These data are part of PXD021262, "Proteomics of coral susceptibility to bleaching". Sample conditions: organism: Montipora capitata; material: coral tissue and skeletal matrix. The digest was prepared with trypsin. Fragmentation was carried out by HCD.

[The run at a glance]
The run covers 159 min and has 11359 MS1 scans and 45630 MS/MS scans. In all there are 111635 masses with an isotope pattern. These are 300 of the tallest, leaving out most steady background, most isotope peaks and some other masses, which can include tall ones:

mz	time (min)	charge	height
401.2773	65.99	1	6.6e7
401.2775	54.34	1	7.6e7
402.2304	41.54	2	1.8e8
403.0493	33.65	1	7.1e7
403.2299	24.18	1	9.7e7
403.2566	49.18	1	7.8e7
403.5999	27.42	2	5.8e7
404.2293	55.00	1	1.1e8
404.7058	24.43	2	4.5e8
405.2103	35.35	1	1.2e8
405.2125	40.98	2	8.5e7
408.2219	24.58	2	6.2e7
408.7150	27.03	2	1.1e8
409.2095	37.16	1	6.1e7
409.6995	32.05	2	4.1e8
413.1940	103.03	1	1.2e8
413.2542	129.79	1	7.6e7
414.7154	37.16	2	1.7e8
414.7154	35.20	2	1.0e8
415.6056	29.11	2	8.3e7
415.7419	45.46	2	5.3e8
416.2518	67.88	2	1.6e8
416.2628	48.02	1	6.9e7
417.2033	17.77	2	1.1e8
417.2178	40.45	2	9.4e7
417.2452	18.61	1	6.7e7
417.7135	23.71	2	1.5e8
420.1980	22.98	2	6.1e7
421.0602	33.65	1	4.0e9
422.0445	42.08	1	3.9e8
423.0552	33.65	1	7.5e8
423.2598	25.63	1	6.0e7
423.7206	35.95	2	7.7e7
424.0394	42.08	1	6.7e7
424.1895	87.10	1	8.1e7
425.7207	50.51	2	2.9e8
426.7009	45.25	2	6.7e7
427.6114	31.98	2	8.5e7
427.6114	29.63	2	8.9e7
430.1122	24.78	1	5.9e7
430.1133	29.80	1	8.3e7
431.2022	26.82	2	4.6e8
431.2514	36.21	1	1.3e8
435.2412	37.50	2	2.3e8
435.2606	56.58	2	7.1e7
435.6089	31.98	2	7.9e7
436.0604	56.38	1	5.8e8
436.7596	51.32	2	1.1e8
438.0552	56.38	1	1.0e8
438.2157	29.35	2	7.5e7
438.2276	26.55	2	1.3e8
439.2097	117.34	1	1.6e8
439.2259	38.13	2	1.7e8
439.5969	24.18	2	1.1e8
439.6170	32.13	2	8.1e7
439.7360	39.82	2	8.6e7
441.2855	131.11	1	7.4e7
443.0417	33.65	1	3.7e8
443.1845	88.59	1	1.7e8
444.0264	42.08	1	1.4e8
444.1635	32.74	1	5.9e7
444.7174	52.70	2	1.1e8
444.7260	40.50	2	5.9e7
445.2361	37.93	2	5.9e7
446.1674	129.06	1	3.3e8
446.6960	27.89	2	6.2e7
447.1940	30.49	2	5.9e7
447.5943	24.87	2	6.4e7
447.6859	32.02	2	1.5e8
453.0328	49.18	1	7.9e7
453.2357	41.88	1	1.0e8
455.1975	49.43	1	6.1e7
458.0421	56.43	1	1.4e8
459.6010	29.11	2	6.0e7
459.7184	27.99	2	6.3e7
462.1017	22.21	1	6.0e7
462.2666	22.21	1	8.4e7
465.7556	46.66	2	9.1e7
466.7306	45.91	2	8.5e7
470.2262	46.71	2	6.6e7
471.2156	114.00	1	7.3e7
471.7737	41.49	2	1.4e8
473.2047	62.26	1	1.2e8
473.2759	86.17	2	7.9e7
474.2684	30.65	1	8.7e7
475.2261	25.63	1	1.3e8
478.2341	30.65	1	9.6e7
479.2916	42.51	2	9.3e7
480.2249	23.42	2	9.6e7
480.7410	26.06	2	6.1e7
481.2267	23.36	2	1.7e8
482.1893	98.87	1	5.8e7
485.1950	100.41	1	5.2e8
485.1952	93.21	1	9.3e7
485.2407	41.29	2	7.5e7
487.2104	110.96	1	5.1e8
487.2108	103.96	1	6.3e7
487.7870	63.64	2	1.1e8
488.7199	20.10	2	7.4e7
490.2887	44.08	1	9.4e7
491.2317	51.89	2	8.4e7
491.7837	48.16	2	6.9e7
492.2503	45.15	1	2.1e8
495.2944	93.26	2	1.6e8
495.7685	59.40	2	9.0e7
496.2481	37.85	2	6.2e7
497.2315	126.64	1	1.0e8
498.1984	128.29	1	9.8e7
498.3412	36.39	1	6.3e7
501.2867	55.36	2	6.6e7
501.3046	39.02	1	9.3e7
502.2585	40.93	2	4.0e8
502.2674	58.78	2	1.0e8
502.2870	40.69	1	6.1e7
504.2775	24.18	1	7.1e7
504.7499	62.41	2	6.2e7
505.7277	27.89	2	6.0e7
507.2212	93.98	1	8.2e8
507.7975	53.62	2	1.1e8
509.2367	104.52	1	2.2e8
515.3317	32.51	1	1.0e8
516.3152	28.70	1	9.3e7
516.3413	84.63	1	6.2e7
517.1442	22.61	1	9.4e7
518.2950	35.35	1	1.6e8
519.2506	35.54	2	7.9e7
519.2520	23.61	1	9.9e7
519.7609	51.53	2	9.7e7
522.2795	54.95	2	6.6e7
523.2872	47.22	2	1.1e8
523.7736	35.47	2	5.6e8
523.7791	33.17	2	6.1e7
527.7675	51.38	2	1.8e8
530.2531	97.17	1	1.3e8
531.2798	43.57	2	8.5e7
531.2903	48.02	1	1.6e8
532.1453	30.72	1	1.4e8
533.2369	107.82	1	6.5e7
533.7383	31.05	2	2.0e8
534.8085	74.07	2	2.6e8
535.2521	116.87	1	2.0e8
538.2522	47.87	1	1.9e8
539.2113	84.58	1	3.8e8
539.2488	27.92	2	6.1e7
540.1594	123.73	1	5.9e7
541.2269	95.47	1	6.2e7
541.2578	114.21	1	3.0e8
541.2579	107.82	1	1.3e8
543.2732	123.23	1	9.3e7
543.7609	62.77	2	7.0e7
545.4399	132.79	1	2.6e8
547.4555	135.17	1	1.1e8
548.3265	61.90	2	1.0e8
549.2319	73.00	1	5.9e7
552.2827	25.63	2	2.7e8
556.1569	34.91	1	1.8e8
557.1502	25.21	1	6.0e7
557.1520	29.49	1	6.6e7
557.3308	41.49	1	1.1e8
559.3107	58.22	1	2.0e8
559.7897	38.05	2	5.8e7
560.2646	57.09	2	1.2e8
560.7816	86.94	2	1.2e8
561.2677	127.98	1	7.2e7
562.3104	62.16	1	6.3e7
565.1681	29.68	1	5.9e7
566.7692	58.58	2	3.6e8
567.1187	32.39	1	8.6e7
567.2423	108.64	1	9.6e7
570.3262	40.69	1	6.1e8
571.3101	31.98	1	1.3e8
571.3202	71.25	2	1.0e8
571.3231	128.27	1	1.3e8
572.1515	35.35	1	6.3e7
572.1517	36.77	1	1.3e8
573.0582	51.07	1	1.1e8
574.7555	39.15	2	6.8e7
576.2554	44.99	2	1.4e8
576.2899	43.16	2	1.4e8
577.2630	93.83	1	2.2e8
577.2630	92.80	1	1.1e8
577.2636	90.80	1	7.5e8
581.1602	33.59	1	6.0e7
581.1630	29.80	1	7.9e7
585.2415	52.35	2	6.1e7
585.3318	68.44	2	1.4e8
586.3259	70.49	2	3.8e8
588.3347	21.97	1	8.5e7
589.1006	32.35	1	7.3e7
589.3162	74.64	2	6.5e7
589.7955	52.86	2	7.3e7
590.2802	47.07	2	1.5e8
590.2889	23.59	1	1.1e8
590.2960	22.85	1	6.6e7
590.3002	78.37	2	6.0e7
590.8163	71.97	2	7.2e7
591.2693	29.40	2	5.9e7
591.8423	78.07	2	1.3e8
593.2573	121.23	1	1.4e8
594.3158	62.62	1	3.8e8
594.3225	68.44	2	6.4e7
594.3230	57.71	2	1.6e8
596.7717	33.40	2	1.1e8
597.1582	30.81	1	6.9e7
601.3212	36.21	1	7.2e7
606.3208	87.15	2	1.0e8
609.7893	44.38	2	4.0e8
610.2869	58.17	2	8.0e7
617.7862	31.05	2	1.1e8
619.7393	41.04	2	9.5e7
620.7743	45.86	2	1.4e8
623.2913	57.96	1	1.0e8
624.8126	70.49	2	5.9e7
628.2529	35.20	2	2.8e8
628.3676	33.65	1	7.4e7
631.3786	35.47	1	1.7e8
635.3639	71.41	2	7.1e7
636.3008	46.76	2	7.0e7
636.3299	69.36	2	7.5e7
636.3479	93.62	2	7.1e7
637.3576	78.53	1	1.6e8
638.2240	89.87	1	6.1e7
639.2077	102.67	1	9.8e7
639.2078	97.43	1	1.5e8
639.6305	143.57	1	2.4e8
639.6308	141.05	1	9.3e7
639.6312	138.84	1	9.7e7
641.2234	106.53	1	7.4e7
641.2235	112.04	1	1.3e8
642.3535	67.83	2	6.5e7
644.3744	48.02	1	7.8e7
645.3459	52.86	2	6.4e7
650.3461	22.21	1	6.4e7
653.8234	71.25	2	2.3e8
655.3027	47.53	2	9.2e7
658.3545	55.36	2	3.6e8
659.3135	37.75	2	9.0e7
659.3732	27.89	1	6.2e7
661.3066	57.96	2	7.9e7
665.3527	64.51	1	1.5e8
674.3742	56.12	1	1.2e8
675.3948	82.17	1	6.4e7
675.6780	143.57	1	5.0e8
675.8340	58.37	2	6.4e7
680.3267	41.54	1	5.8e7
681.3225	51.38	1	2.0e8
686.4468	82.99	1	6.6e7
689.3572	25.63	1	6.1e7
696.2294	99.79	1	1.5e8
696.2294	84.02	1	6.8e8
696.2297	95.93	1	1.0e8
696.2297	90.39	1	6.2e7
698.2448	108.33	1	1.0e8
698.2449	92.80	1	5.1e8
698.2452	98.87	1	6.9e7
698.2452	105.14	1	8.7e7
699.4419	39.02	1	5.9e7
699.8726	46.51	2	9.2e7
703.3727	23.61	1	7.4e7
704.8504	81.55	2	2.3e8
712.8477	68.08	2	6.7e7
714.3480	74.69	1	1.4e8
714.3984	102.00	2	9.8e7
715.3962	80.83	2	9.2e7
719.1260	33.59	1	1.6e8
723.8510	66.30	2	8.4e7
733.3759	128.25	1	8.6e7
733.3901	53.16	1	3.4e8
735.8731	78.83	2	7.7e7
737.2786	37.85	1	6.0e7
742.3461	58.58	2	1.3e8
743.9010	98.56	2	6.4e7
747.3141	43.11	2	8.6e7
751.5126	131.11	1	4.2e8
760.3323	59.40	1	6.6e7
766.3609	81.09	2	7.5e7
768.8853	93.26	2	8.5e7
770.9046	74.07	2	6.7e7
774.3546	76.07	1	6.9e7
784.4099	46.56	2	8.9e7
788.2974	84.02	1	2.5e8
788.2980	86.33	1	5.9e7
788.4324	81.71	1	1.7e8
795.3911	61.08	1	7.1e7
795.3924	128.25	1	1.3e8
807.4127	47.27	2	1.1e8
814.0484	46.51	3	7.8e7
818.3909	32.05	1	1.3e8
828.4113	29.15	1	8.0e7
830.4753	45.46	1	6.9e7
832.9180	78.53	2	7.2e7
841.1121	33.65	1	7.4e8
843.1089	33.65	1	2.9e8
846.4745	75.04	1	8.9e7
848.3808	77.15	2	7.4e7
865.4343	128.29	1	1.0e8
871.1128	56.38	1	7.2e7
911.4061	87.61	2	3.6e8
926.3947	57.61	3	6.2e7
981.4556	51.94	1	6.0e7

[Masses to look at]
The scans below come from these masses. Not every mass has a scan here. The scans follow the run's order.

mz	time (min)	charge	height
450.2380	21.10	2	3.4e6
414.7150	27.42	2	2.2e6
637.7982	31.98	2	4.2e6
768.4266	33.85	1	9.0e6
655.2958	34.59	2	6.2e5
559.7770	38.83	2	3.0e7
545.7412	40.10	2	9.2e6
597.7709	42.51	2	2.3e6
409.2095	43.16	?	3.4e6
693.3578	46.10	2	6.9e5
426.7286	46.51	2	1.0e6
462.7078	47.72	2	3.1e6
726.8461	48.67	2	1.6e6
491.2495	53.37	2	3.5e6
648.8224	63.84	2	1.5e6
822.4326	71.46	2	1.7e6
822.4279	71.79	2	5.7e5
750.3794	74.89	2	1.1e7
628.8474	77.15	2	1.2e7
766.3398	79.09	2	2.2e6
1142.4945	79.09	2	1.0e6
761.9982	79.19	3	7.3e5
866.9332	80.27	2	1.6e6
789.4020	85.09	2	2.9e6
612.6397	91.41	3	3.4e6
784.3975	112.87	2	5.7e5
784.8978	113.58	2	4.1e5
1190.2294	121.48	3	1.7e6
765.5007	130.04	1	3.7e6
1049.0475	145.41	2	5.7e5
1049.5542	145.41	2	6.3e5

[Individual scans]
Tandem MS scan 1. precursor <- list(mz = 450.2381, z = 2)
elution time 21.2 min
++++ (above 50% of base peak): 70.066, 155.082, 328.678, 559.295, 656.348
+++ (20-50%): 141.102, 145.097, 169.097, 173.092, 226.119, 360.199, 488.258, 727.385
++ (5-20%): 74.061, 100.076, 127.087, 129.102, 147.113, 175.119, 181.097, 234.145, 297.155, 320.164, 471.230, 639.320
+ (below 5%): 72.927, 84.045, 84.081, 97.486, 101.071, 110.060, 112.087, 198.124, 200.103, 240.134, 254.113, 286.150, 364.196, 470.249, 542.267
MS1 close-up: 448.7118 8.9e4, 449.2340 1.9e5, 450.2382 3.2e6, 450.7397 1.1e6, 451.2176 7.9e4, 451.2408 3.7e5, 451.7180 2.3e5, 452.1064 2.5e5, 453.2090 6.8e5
Candidates:
1. ATAPAQGQR 0.99
Peak identities: 155.082: b2-H2O, 656.348: y6, 328.678: y6^2+, 70.066: imm. P, 559.295: y5, 488.258: y4, 141.102: int AP-CO, 145.097: a2, 226.119: b3-H2O, 169.097: int AP, 360.199: y3, 173.092: b2, 727.385: y7, 175.119: y1, 320.164: y6-NH3^2+, 297.155: int PAQ, 639.320: y6-NH3, 471.230: y4-NH3, 74.061: imm. T, 101.071: imm. Q, 542.267: y5-NH3, 364.196: y7^2+, 200.103: int AQ, 84.045: imm. Q-NH3, 112.087: imm. R-NH3, 470.249: y4-H2O, 286.150: y2-NH3, 240.134: int APA

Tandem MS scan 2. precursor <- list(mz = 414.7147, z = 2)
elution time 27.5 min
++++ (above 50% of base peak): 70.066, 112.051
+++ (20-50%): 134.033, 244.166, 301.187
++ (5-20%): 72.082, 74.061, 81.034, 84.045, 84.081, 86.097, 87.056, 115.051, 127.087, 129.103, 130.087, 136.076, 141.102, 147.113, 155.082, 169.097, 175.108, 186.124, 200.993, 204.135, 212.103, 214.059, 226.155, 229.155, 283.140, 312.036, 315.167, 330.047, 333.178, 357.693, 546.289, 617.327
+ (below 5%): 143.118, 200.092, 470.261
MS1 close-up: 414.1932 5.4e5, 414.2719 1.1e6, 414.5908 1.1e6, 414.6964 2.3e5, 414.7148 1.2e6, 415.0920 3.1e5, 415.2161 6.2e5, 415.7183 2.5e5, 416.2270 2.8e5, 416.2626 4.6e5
Candidates:
1. GGPANVEGK 0.99
Peak identities: 70.066: imm. P, 357.693: y7^2+, 129.103: y1-H2O, 204.135: y2, 130.087: y1-NH3, 84.081: imm. K-NH3, 147.113: y1, 72.082: imm. V, 617.327: y6, 546.289: y5, 87.056: a2, 333.178: y3, 315.167: y3-H2O, 84.045: imm. E-H2O, 186.124: y2-H2O, 212.103: b3, 283.140: b4, 115.051: b2

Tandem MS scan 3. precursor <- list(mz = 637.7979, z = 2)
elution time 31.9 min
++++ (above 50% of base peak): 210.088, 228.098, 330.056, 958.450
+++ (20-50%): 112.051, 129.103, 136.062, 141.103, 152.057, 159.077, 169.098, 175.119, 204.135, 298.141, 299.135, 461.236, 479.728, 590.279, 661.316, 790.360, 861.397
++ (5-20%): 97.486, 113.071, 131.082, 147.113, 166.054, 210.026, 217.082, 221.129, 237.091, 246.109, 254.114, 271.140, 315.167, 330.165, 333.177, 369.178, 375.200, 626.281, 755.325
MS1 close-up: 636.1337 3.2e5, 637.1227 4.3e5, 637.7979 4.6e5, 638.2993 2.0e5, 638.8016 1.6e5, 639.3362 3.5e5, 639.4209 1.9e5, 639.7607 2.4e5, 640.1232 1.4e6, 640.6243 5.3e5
Candidates:
1. ASSAPAEAEGAEGK 0.99
Peak identities: 228.098: b3-H2O, 958.450: y10, 479.728: y10^2+, 861.397: y9, 461.236: y5, 129.103: y1-H2O, 204.135: y2, 169.098: int AP, 159.077: b2, 790.360: y8, 590.279: y6, 299.135: b4-H2O, 141.103: int AP-CO, 298.141: int PAE, 661.316: y7, 369.178: int APAE, 131.082: a2, 147.113: y1, 246.109: b3, 315.167: y3-H2O, 333.177: y3

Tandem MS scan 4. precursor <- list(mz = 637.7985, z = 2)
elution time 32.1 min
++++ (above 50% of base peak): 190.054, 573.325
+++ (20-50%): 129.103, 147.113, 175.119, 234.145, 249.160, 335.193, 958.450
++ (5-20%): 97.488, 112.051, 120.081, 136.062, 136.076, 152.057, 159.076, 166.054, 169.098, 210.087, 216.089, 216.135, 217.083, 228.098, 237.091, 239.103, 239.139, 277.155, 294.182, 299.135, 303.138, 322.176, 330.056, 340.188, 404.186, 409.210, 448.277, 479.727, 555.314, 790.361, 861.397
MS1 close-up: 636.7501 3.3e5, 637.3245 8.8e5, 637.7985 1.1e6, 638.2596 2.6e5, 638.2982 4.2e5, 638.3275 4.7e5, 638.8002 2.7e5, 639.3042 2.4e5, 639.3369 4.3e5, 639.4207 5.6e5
Same precursor as scan 3 and at about the same time. Recurring here: scan 3's b2, y1, y8, y9, y10 and y10^2+.
Candidates:
1. ASSAPAEAEGAEGK 0.90
Peak identities: 129.103: y1-H2O, 147.113: y1, 958.450: y10, 228.098: b3-H2O, 479.727: y10^2+, 861.397: y9, 299.135: b4-H2O, 159.076: b2, 790.361: y8

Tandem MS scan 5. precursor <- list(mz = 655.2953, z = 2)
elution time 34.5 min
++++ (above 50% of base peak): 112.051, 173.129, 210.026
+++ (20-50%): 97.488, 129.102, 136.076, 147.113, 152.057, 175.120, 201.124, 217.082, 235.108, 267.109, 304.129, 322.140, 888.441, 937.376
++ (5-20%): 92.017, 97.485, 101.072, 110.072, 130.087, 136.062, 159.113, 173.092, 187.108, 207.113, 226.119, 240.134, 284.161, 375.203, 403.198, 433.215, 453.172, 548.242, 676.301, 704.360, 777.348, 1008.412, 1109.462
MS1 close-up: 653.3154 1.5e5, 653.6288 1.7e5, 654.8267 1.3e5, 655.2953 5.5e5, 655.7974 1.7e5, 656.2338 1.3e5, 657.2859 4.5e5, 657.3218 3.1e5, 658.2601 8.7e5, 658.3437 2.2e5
Candidates:
1. SLTAC[Carbamidomethyl]TQDSNGR 0.99
Peak identities: 173.129: a2, 175.120: y1, 201.124: b2, 937.376: y8, 777.348: y7, 433.215: y4, 676.301: y6, 284.161: b3-H2O, 1008.412: y9, 101.072: imm. Q, 548.242: y5, 1109.462: y10

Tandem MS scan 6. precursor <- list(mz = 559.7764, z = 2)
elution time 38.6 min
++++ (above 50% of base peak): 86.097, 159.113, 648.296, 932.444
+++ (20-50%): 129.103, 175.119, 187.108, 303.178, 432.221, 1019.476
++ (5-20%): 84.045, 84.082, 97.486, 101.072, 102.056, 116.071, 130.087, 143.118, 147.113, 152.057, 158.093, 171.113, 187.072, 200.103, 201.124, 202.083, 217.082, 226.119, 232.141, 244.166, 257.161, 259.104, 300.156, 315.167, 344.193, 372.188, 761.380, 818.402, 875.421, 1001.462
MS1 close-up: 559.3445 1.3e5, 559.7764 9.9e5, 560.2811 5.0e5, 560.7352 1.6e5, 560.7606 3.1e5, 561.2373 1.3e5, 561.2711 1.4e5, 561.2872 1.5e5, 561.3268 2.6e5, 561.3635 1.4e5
Candidates: no confident match

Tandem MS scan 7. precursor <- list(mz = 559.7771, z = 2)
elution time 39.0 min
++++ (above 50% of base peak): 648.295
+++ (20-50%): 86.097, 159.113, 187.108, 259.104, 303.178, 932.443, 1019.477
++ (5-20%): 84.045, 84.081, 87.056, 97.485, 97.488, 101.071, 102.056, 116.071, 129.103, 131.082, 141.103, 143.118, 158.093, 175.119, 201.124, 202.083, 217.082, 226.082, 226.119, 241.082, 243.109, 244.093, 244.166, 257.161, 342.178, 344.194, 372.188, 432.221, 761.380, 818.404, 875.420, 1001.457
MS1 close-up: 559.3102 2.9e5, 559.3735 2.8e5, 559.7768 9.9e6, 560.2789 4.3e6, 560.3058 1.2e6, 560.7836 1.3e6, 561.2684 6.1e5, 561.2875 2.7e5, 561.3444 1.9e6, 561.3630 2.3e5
Candidates: none found

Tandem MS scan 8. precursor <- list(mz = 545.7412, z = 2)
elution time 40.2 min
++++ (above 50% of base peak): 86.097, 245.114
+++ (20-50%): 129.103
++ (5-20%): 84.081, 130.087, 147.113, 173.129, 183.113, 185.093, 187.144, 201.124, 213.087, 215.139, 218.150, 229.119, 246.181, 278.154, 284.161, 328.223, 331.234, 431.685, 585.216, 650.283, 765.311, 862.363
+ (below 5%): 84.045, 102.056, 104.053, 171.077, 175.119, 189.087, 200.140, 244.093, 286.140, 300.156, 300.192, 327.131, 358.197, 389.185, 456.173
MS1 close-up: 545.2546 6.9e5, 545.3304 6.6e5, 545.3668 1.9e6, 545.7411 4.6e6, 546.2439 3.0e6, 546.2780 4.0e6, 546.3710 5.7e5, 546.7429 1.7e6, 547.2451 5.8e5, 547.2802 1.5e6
Candidates:
1. IDPDNEEMK 0.99
Peak identities: 86.097: imm. L/I, 129.103: y1-H2O, 147.113: y1, 201.124: a2, 431.685: y7^2+, 765.311: y6, 229.119: b2, 862.363: y7, 84.081: imm. K-NH3, 278.154: y2, 585.216: int PDNEE, 650.283: y5, 130.087: y1-NH3, 327.131: int PDN, 456.173: int PDNE, 104.053: imm. M, 102.056: imm. E, 84.045: imm. E-H2O, 389.185: y3-H2O

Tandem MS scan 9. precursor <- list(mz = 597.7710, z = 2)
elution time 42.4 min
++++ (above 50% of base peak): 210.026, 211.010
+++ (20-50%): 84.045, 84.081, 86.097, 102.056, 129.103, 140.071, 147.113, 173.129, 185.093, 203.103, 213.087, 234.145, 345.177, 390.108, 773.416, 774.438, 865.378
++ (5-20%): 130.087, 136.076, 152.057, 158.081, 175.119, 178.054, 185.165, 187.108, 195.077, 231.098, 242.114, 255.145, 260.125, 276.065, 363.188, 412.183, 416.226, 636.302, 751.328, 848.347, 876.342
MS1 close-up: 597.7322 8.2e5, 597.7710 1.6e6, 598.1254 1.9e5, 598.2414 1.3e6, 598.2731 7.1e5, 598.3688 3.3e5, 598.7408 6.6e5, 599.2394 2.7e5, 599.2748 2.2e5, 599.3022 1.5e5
Candidates:
1. ETVNDC[Carbamidomethyl]IESK 0.99
Peak identities: 86.097: imm. L/I, 213.087: b2-H2O, 129.103: y1-H2O, 345.177: y3-H2O, 234.145: y2, 102.056: a1, 865.378: y7, 390.108: int NDC[Carbamidomethyl], 147.113: y1, 84.045: imm. E-H2O, 203.103: a2, 84.081: imm. K-NH3, 363.188: y3, 751.328: y6, 636.302: y5, 231.098: b2, 848.347: y7-NH3, 130.087: y1-NH3

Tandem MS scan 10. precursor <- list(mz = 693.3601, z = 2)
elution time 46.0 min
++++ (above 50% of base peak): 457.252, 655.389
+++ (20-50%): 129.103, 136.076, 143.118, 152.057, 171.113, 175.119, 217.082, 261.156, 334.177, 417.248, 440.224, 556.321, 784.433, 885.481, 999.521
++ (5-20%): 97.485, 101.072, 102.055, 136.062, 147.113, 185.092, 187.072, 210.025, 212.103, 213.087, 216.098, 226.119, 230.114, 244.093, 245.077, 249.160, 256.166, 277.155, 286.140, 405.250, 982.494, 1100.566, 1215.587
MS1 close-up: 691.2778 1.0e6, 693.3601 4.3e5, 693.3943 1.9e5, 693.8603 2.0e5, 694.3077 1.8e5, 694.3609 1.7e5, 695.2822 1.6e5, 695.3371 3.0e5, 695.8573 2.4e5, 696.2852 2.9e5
Candidates:
1. VADTNTEVVPNAR 0.99
Peak identities: 457.252: y4, 655.389: y6, 784.433: y7, 885.481: y8, 556.321: y5, 175.119: y1, 217.082: int DT, 143.118: a2, 999.521: y9, 171.113: b2, 440.224: y4-NH3, 216.098: int TN, 286.140: b3, 102.055: imm. E, 212.103: int PN, 1100.566: y10, 187.072: int AD, 982.494: y9-NH3, 1215.587: y11

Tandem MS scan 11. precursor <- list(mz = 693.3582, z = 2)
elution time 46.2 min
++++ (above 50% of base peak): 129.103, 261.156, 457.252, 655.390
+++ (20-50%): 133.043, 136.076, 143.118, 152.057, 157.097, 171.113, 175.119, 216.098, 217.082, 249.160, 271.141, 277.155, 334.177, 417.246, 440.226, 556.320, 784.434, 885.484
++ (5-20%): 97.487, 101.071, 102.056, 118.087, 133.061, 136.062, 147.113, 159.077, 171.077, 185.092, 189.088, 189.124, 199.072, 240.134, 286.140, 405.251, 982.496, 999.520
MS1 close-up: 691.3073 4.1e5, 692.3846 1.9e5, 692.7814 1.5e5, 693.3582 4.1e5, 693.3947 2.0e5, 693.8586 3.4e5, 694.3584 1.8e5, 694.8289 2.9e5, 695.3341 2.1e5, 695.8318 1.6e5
Same precursor as scan 10 and at about the same time. The peaks in common include scan 10's b3, y1, y4, y5, y6, y7, y8 and y9.
Candidates:
1. VADTNTEVVPNAR 0.99
Peak identities: 457.252: y4, 655.390: y6, 885.484: y8, 556.320: y5, 784.434: y7, 440.226: y4-NH3, 171.113: b2, 175.119: y1, 143.118: a2, 286.140: b3, 982.496: y9-NH3, 999.520: y9, 102.056: imm. E

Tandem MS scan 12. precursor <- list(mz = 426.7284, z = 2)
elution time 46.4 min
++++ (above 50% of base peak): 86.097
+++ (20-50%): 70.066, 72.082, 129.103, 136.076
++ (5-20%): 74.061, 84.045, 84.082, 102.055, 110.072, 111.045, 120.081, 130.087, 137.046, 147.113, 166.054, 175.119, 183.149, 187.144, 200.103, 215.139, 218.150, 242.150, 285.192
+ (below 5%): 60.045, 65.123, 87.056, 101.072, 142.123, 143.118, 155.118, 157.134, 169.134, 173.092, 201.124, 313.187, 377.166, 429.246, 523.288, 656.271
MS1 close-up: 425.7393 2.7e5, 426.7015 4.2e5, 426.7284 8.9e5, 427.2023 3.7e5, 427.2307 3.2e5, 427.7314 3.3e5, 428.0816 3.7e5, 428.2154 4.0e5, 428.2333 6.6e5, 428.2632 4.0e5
Candidates:
1. ITDFGTAK 0.80
2. TIDNYVK 0.10
Different peptides fit this precursor.
Peak identities (first sequence): 86.097: imm. L/I, 129.103: y1-H2O, 120.081: imm. F, 84.082: imm. K-NH3, 147.113: y1, 187.144: a2, 130.087: y1-NH3, 74.061: imm. T, 215.139: b2, 218.150: y2, 523.288: y5, 201.124: y2-NH3

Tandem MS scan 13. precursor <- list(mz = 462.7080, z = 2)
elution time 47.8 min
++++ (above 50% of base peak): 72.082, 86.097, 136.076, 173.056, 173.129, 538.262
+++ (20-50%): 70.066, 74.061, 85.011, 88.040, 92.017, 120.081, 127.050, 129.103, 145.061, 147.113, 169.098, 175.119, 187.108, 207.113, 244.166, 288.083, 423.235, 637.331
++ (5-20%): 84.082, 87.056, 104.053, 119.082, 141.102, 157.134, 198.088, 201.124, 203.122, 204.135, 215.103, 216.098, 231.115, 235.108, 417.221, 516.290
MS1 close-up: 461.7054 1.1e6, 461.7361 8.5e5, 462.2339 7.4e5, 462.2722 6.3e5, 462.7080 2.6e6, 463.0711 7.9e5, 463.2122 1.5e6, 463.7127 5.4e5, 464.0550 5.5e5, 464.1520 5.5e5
Candidates:
1. DGDVDTFR 0.80
Peak identities: 72.082: imm. V, 538.262: y4, 173.056: b2, 423.235: y3, 288.083: b3, 175.119: y1, 88.040: a1, 637.331: y5, 74.061: imm. T, 120.081: imm. F, 145.061: a2

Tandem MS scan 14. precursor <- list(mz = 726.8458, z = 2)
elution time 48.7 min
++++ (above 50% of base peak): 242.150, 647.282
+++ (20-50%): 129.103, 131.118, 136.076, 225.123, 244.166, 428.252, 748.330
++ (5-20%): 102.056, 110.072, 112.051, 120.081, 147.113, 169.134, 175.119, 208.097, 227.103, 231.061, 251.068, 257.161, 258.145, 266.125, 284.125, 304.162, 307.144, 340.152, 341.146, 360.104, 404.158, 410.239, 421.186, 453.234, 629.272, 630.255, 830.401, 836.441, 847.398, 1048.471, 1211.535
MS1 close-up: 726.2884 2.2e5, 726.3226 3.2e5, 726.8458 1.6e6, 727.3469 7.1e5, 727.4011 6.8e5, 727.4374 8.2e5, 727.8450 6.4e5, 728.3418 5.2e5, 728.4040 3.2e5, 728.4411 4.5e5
Candidates:
1. IQYGGSVTPENC[Carbamidomethyl]K 0.99
Peak identities: 647.282: y5, 242.150: b2, 136.076: imm. Y, 748.330: y6, 225.123: b2-NH3, 129.103: y1-H2O, 1211.535: y11, 1048.471: y10, 630.255: y5-NH3, 421.186: y3, 102.056: imm. E, 147.113: y1, 307.144: y2, 341.146: int PEN, 847.398: y7, 227.103: int PE, 629.272: y5-H2O, 404.158: y3-NH3

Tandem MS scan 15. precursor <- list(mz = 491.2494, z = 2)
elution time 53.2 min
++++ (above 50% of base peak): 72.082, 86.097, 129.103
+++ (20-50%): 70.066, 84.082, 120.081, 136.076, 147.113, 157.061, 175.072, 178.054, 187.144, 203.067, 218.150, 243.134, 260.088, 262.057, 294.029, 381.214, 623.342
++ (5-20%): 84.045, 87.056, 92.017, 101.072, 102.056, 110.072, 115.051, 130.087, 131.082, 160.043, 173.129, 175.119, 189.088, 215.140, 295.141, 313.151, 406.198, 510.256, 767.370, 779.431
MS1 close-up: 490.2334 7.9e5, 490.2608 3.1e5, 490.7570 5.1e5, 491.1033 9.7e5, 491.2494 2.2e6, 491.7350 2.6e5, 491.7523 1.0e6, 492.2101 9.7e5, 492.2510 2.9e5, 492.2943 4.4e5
Candidates:
1. SDGVIEYAK 0.99
Peak identities: 86.097: imm. L/I, 129.103: y1-H2O, 72.082: imm. V, 147.113: y1, 203.067: b2, 175.072: a2, 260.088: b3, 623.342: y5, 381.214: y3, 136.076: imm. Y, 84.082: imm. K-NH3, 243.134: int IE, 218.150: y2, 510.256: y4, 215.140: int IE-CO, 84.045: imm. E-H2O, 130.087: y1-NH3, 406.198: int IEY, 102.056: imm. E, 779.431: y7

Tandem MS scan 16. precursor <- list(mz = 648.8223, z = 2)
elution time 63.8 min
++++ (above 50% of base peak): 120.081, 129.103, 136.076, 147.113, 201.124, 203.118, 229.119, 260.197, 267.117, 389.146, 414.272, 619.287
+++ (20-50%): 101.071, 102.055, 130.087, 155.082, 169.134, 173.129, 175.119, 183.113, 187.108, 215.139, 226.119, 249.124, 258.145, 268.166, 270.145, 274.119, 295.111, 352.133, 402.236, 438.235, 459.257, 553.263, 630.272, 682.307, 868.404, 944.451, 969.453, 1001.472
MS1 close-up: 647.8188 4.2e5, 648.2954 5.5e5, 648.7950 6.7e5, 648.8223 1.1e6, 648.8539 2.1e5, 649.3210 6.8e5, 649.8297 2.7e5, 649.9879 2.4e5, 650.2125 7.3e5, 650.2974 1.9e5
Candidates:
1. LDVTSVEDYQK 0.99
Peak identities: 129.103: y1-H2O, 229.119: b2, 201.124: a2, 147.113: y1, 136.076: imm. Y, 969.453: y8, 101.071: imm. Q, 130.087: y1-NH3, 258.145: y2-NH3, 102.055: imm. E, 868.404: y7, 682.307: y5, 438.235: y3, 553.263: y4

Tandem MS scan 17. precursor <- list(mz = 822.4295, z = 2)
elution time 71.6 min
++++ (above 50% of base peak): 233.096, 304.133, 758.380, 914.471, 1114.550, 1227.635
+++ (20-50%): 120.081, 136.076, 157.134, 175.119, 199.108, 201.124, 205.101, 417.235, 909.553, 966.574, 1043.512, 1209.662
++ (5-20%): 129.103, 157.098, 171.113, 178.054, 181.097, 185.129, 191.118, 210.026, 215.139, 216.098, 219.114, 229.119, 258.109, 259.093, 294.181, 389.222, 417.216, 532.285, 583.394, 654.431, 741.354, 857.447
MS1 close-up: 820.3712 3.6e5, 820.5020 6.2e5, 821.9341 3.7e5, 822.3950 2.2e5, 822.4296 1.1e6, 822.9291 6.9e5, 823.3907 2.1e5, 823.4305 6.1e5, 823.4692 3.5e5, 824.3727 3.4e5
Candidates:
1. TMAIIAEGVPEQQTR 0.99
Peak identities: 758.380: y6, 304.133: b3, 1114.550: y10, 914.471: y8, 233.096: b2, 1227.635: y11, 175.119: y1, 1043.512: y9, 205.101: a2, 157.134: int AI-CO, 532.285: y4, 129.103: int GV-CO, 417.216: b4, 741.354: y6-NH3, 185.129: int AI, 157.098: int GV, 389.222: a4, 258.109: int EQ, 857.447: y7

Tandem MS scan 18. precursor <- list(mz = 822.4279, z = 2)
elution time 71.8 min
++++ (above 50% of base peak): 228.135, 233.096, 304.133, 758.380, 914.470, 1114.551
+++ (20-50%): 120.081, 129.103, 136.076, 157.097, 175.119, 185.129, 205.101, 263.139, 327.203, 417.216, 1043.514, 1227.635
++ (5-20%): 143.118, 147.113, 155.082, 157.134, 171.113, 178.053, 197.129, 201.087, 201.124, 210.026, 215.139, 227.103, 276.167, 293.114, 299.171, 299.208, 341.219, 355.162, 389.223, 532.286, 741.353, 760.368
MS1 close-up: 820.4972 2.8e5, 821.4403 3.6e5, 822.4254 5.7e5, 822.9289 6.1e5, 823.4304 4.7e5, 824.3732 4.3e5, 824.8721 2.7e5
Same precursor as scan 17 and at about the same time. The peaks in common include that scan's b4, y1, y4, y6, y8, y9, y10 and y11.
Candidates:
1. TMAIIAEGVPEQQTR 0.99
Peak identities: 758.380: y6, 304.133: b3, 1114.551: y10, 233.096: b2, 914.470: y8, 1227.635: y11, 1043.514: y9, 175.119: y1, 129.103: int GV-CO, 157.097: int GV, 205.101: a2, 417.216: b4, 185.129: int AI, 157.134: int AI-CO, 741.353: y6-NH3, 532.286: y4, 389.223: a4, 201.087: int AE, 227.103: int PE, 276.167: y2, 355.162: int PEQ, 197.129: int VP

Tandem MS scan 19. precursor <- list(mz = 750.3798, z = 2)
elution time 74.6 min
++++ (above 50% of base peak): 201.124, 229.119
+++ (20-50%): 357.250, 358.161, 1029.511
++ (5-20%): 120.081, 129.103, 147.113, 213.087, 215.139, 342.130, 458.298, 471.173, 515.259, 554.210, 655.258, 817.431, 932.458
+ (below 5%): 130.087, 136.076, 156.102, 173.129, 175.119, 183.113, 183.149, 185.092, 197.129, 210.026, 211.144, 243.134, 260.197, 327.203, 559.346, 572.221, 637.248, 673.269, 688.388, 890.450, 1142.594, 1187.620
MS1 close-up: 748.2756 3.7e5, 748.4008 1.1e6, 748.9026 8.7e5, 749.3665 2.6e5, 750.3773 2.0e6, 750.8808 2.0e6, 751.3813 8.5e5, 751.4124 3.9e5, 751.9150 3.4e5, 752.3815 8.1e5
Candidates:
1. DIELPDEETTPLK 0.99
Peak identities: 201.124: a2, 229.119: b2, 1029.511: y9, 358.161: b3, 357.250: y3, 471.173: int PDEE, 215.139: int IE-CO, 342.130: int PDE, 147.113: y1, 213.087: int PD, 129.103: y1-H2O, 458.298: y4, 817.431: y7, 932.458: y8, 515.259: y9^2+, 559.346: y5, 211.144: int LP, 243.134: int IE, 260.197: y2, 673.269: int PDEETT, 183.149: int LP-CO, 572.221: int PDEET, 185.092: int PD-CO, 1142.594: y10, 130.087: y1-NH3, 688.388: y6

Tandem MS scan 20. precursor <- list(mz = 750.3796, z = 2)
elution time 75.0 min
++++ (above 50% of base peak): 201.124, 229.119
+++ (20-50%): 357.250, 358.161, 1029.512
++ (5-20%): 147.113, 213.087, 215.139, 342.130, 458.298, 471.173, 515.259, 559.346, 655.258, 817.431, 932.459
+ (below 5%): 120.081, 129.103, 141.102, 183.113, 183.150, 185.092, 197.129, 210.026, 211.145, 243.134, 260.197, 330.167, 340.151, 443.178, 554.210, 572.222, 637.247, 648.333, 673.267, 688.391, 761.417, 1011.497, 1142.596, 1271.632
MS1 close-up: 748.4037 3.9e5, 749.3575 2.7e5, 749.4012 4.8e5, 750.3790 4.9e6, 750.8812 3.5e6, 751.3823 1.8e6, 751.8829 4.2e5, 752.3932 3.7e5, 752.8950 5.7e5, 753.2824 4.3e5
Same precursor as scan 19 and at about the same time. The peaks in common include scan 19's y4, y5, y6, y7, y8, y9, y9^2+ and y10.
Candidates:
1. DIELPDEETTPLK 0.99
Peak identities: 201.124: a2, 229.119: b2, 1029.512: y9, 358.161: b3, 357.250: y3, 215.139: int IE-CO, 471.173: int PDEE, 342.130: int PDE, 515.259: y9^2+, 147.113: y1, 213.087: int PD, 817.431: y7, 932.459: y8, 458.298: y4, 559.346: y5, 260.197: y2, 1142.596: y10, 211.145: int LP, 673.267: int PDEETT, 129.103: y1-H2O, 1011.497: y9-H2O, 183.150: int LP-CO, 243.134: int IE, 572.222: int PDEET, 185.092: int PD-CO, 688.391: y6, 340.151: b3-H2O, 1271.632: y11, 330.167: a3

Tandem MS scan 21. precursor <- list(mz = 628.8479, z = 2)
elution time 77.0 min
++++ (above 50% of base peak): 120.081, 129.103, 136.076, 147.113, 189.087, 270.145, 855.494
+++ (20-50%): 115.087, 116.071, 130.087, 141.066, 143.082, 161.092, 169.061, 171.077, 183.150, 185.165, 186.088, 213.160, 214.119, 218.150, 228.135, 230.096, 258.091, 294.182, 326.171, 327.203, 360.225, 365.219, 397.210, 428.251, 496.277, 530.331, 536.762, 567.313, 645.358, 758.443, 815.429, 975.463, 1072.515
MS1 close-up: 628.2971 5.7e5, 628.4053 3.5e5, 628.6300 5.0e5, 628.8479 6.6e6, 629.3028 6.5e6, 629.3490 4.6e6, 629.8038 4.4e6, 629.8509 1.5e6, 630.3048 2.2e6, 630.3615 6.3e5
Candidates:
1. STVNPLDAVAAAK 0.99
Peak identities: 855.494: y9, 270.145: b3-H2O, 189.087: b2, 129.103: y1-H2O, 147.113: y1, 645.358: y7, 326.171: int PLD, 428.251: y9^2+, 360.225: y4, 214.119: int VN, 171.077: b2-H2O, 161.092: a2, 397.210: int PLDA, 567.313: int PLDAVA, 130.087: y1-NH3, 143.082: int AA, 218.150: y2, 530.331: y6, 758.443: y8, 496.277: int PLDAV, 115.087: int AA-CO

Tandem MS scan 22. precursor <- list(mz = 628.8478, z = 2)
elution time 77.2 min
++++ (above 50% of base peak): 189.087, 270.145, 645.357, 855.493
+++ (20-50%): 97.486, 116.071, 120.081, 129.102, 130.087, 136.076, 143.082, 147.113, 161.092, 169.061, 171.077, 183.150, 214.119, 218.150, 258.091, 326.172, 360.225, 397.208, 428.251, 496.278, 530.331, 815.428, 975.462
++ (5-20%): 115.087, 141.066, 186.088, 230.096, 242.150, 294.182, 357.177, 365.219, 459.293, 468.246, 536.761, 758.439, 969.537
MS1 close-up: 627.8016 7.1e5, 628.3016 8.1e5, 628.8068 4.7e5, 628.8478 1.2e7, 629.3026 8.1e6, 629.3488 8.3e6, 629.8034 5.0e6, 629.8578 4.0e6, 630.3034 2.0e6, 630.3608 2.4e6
Same precursor as scan 21 and at about the same time. Shared peaks include scan 21's y1, y2, y4, y6, y7, y8, y9 and y9^2+.
Candidates:
1. STVNPLDAVAAAK 0.99
Peak identities: 855.493: y9, 270.145: b3-H2O, 645.357: y7, 189.087: b2, 428.251: y9^2+, 360.225: y4, 129.102: y1-H2O, 147.113: y1, 161.092: a2, 326.172: int PLD, 397.208: int PLDA, 530.331: y6, 171.077: b2-H2O, 496.278: int PLDAV, 143.082: int AA, 214.119: int VN, 218.150: y2, 130.087: y1-NH3, 357.177: int DAVA, 459.293: y5, 758.439: y8, 969.537: y10, 242.150: int AVA, 115.087: int AA-CO

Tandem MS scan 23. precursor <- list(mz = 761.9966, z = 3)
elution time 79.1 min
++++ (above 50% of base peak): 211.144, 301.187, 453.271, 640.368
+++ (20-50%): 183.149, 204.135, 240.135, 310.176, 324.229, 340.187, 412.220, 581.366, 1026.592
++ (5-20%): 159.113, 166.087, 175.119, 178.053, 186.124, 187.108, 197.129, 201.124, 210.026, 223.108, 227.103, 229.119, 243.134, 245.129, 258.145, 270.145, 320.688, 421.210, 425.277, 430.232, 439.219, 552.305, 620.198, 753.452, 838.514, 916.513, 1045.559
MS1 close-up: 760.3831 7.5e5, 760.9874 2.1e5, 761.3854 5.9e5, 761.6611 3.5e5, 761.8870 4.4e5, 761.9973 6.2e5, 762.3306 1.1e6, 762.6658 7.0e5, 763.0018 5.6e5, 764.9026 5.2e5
Candidates:
1. C[Carbamidomethyl]TDNEDGTC[Carbamidomethyl]TVEYLPVEPGK 0.60
Peak identities: 301.187: y3, 412.220: y4-H2O, 204.135: y2, 187.108: y2-NH3, 430.232: y4, 186.124: y2-H2O, 620.198: b5

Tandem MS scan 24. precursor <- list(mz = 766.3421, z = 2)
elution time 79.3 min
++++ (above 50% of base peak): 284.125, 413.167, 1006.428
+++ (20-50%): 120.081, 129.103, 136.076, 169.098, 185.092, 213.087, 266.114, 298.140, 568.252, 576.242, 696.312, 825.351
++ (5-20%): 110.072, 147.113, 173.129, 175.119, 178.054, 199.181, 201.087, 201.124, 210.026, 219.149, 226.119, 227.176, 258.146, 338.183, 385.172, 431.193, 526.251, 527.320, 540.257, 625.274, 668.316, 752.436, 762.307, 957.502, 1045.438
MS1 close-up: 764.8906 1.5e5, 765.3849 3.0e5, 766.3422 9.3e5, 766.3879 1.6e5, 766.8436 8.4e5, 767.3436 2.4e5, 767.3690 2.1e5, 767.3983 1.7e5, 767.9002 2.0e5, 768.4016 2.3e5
Candidates:
1. DPAEIPFGEHGAEY 0.90
Peak identities: 413.167: b4, 284.125: b3, 1006.428: y9, 213.087: b2, 120.081: imm. F, 185.092: a2, 576.242: y5, 136.076: imm. Y, 568.252: int PFGEH, 266.114: b3-H2O, 169.098: int PA, 298.140: int PAE, 110.072: imm. H, 385.172: a4, 625.274: int PFGEHG, 201.087: int AE, 526.251: b5, 431.193: int PFGE, 762.307: y7

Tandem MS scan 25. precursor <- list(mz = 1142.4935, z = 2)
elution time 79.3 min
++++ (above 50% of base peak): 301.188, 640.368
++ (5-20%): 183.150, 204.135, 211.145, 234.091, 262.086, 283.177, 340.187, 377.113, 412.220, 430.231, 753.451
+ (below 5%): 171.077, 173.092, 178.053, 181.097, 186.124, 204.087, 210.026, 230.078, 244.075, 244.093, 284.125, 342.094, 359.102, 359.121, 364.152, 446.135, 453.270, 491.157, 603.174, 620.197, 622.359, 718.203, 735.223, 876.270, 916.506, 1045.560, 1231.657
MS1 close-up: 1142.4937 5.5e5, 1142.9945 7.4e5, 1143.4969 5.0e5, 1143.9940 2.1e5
Candidates:
1. C[Carbamidomethyl]TDNEDGTC[Carbamidomethyl]TVEYLPVEPGK 0.90
Peak identities: 301.188: y3, 412.220: y4-H2O, 204.135: y2, 211.145: int LP, 430.231: y4, 283.177: y3-H2O, 234.091: a2, 262.086: b2, 183.150: int LP-CO, 377.113: b3, 186.124: y2-H2O, 603.174: b5-NH3, 491.157: b4, 620.197: b5, 718.203: b6-NH3, 359.102: b3-H2O, 735.223: b6, 1231.657: y11, 244.075: b2-H2O, 359.121: int DNE, 876.270: b8-NH3, 230.078: int DN, 244.093: int NE, 284.125: int EPG

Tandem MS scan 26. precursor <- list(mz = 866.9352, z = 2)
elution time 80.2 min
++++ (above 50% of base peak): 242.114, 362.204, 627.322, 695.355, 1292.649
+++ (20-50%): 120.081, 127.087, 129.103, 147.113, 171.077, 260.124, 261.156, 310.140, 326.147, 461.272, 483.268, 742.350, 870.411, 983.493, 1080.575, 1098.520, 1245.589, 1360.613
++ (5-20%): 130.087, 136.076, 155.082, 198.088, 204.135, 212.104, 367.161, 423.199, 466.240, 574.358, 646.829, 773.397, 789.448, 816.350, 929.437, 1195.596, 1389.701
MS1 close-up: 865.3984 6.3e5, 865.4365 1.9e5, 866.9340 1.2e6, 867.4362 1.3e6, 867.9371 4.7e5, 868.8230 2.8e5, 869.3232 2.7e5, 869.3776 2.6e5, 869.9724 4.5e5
Candidates:
1. AGTGGPPDGSFTNLVTGGK 0.99
Peak identities: 362.204: y4, 695.355: y14^2+, 1292.649: y13, 261.156: y3, 129.103: y1-H2O, 1080.575: y11, 310.140: int PPD, 461.272: y5, 147.113: y1, 326.147: b5-H2O, 127.087: int GP-CO, 120.081: imm. F, 155.082: int GP, 646.829: y13^2+, 204.135: y2, 789.448: y8, 1389.701: y14, 367.161: int GPPD, 212.104: b3-H2O, 1195.596: y12, 130.087: y1-NH3, 423.199: b6-H2O, 574.358: y6

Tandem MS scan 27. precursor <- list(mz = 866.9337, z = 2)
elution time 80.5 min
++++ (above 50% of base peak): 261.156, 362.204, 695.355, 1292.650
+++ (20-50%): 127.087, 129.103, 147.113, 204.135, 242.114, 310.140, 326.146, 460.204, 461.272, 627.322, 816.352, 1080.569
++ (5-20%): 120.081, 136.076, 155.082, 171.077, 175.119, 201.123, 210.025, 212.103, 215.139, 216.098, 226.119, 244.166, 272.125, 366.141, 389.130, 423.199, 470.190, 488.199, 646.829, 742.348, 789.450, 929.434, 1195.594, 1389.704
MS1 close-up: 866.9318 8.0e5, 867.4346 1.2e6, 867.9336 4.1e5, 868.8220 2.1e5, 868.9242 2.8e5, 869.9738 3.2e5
The same precursor as scan 26 and at about the same time. Recurring here: that scan's y5, y8, y11, y12, y13, y13^2+, y14 and y14^2+.
Candidates:
1. AGTGGPPDGSFTNLVTGGK 0.99
Peak identities: 362.204: y4, 695.355: y14^2+, 261.156: y3, 1292.650: y13, 129.103: y1-H2O, 461.272: y5, 326.146: b5-H2O, 1080.569: y11, 147.113: y1, 127.087: int GP-CO, 310.140: int PPD, 204.135: y2, 155.082: int GP, 646.829: y13^2+, 120.081: imm. F, 1195.594: y12, 212.103: b3-H2O, 1389.704: y14, 789.450: y8, 423.199: b6-H2O, 216.098: int TN, 201.123: int VT

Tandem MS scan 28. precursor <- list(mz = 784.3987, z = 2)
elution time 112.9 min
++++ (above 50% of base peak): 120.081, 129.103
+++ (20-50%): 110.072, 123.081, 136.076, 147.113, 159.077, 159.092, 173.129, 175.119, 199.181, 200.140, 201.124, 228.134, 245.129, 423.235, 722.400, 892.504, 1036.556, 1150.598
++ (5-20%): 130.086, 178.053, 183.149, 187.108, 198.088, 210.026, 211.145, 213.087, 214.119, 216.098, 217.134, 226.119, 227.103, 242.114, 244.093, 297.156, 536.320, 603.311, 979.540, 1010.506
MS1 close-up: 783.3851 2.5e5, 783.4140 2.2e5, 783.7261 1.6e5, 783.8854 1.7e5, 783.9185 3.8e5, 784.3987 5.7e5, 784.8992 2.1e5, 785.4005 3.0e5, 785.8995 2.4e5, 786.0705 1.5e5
Candidates:
1. TGTGTNGSGLWIFTR 0.99
Peak identities: 120.081: imm. F, 1036.556: y9, 175.119: y1, 1150.598: y10, 423.235: y3, 892.504: y7, 159.092: imm. W, 722.400: y5, 159.077: b2, 979.540: y8, 216.098: int GTG, 242.114: b3-H2O, 198.088: int GTG-H2O, 536.320: y4

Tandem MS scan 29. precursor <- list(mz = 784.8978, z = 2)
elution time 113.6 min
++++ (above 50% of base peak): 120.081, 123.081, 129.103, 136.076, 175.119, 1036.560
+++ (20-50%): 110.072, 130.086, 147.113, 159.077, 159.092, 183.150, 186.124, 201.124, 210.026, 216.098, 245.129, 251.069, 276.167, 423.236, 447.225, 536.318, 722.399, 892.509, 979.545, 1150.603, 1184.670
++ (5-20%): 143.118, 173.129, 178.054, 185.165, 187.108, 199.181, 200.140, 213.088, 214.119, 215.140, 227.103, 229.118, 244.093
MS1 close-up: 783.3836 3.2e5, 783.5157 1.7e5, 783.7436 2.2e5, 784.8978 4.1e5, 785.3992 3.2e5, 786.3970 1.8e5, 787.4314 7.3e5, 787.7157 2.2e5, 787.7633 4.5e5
Candidates:
1. TGTGTNGSGLWIFTR selected as M+1 0.99
Peak identities: 120.081: imm. F, 1036.560: y9, 175.119: y1, 423.236: y3, 722.399: y5, 1150.603: y10, 159.077: b2, 159.092: imm. W, 979.545: y8, 892.509: y7, 536.318: y4, 216.098: int TN, 276.167: y2

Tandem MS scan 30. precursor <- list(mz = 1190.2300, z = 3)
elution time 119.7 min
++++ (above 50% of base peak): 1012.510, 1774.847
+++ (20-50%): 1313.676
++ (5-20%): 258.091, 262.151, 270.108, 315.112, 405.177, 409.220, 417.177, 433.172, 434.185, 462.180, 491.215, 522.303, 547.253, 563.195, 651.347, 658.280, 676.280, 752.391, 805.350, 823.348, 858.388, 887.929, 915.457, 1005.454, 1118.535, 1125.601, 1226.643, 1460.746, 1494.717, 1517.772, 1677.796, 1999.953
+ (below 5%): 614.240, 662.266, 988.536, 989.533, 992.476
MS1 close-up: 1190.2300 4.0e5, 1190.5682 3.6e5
Candidates: no reliable match

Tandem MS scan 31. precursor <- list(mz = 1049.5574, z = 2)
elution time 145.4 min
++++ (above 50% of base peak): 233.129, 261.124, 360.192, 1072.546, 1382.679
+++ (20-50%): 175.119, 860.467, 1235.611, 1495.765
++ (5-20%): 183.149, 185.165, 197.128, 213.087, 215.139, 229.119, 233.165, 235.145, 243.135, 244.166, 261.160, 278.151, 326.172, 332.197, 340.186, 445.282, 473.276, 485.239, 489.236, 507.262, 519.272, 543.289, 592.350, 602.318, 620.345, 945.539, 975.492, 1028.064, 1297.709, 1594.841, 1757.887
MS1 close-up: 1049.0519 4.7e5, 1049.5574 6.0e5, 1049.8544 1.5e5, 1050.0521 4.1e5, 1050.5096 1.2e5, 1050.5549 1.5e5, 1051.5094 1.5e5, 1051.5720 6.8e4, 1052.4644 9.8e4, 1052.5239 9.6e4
Candidates:
1. EIPYVLFYPDLVENVMR selected as M+1 0.90
Peak identities: 261.124: int PY, 1072.546: y9, 360.192: int PYV, 233.129: int PY-CO, 1382.679: y11, 860.467: y7, 1495.765: y12, 1235.611: y10, 175.119: y1, 215.139: a2, 473.276: int IPYV, 519.272: y4, 1594.841: y13, 243.135: b2, 489.236: int YPDL, 602.318: b5, 261.160: int LF, 620.345: int PYVLF, 326.172: int PDL, 233.165: int LF-CO, 975.492: y8, 485.239: b4-H2O, 340.186: b3, 229.119: int DL, 1757.887: y14, 213.087: int PD

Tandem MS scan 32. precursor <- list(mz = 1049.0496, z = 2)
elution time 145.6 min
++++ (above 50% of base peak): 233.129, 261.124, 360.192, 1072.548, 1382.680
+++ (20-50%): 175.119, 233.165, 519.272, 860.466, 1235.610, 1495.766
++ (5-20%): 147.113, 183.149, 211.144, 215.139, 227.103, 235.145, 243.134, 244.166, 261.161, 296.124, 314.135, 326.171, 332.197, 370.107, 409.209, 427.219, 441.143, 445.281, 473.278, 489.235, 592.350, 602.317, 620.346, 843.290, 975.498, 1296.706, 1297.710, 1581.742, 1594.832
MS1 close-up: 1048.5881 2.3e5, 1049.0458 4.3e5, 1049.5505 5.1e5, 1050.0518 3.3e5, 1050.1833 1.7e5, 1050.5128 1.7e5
Candidates:
1. EIPYVLFYPDLVENVMR 0.90
Peak identities: 261.124: int PY, 1072.548: y9, 360.192: int PYV, 233.129: int PY-CO, 1382.680: y11, 1495.766: y12, 1235.610: y10, 860.466: y7, 233.165: int LF-CO, 175.119: y1, 519.272: y4, 261.161: int LF, 473.278: int IPYV, 215.139: a2, 1594.832: y13, 326.171: int PDL, 243.134: b2, 489.235: int YPDL, 620.346: int PYVLF, 183.149: int IP-CO, 211.144: int IP, 602.317: b5, 975.498: y8

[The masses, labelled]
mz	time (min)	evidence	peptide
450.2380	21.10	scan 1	ATAPAQGQR
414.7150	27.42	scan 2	GGPANVEGK
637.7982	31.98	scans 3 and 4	ASSAPAEAEGAEGK
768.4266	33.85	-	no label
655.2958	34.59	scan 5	SLTAC[Carbamidomethyl]TQDSNGR
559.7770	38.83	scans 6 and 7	no label
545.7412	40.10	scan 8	IDPDNEEMK
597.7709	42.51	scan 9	ETVNDC[Carbamidomethyl]IESK
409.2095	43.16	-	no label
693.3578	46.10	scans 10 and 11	VADTNTEVVPNAR
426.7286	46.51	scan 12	ITDFGTAK (uncertain)
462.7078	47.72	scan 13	DGDVDTFR (uncertain)
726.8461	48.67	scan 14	IQYGGSVTPENC[Carbamidomethyl]K
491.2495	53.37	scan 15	SDGVIEYAK
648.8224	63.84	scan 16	LDVTSVEDYQK
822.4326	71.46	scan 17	TMAIIAEGVPEQQTR
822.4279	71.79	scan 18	TMAIIAEGVPEQQTR
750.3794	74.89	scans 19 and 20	DIELPDEETTPLK
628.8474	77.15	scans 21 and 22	STVNPLDAVAAAK
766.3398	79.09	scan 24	DPAEIPFGEHGAEY
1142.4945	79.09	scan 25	C[Carbamidomethyl]TDNEDGTC[Carbamidomethyl]TVEYLPVEPGK
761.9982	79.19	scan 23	C[Carbamidomethyl]TDNEDGTC[Carbamidomethyl]TVEYLPVEPGK (uncertain)
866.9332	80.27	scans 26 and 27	AGTGGPPDGSFTNLVTGGK
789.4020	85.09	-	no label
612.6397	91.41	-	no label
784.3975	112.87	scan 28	TGTGTNGSGLWIFTR
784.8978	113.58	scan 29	TGTGTNGSGLWIFTR selected as M+1
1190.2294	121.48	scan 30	no label
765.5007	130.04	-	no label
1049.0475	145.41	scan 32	EIPYVLFYPDLVENVMR
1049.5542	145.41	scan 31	EIPYVLFYPDLVENVMR selected as M+1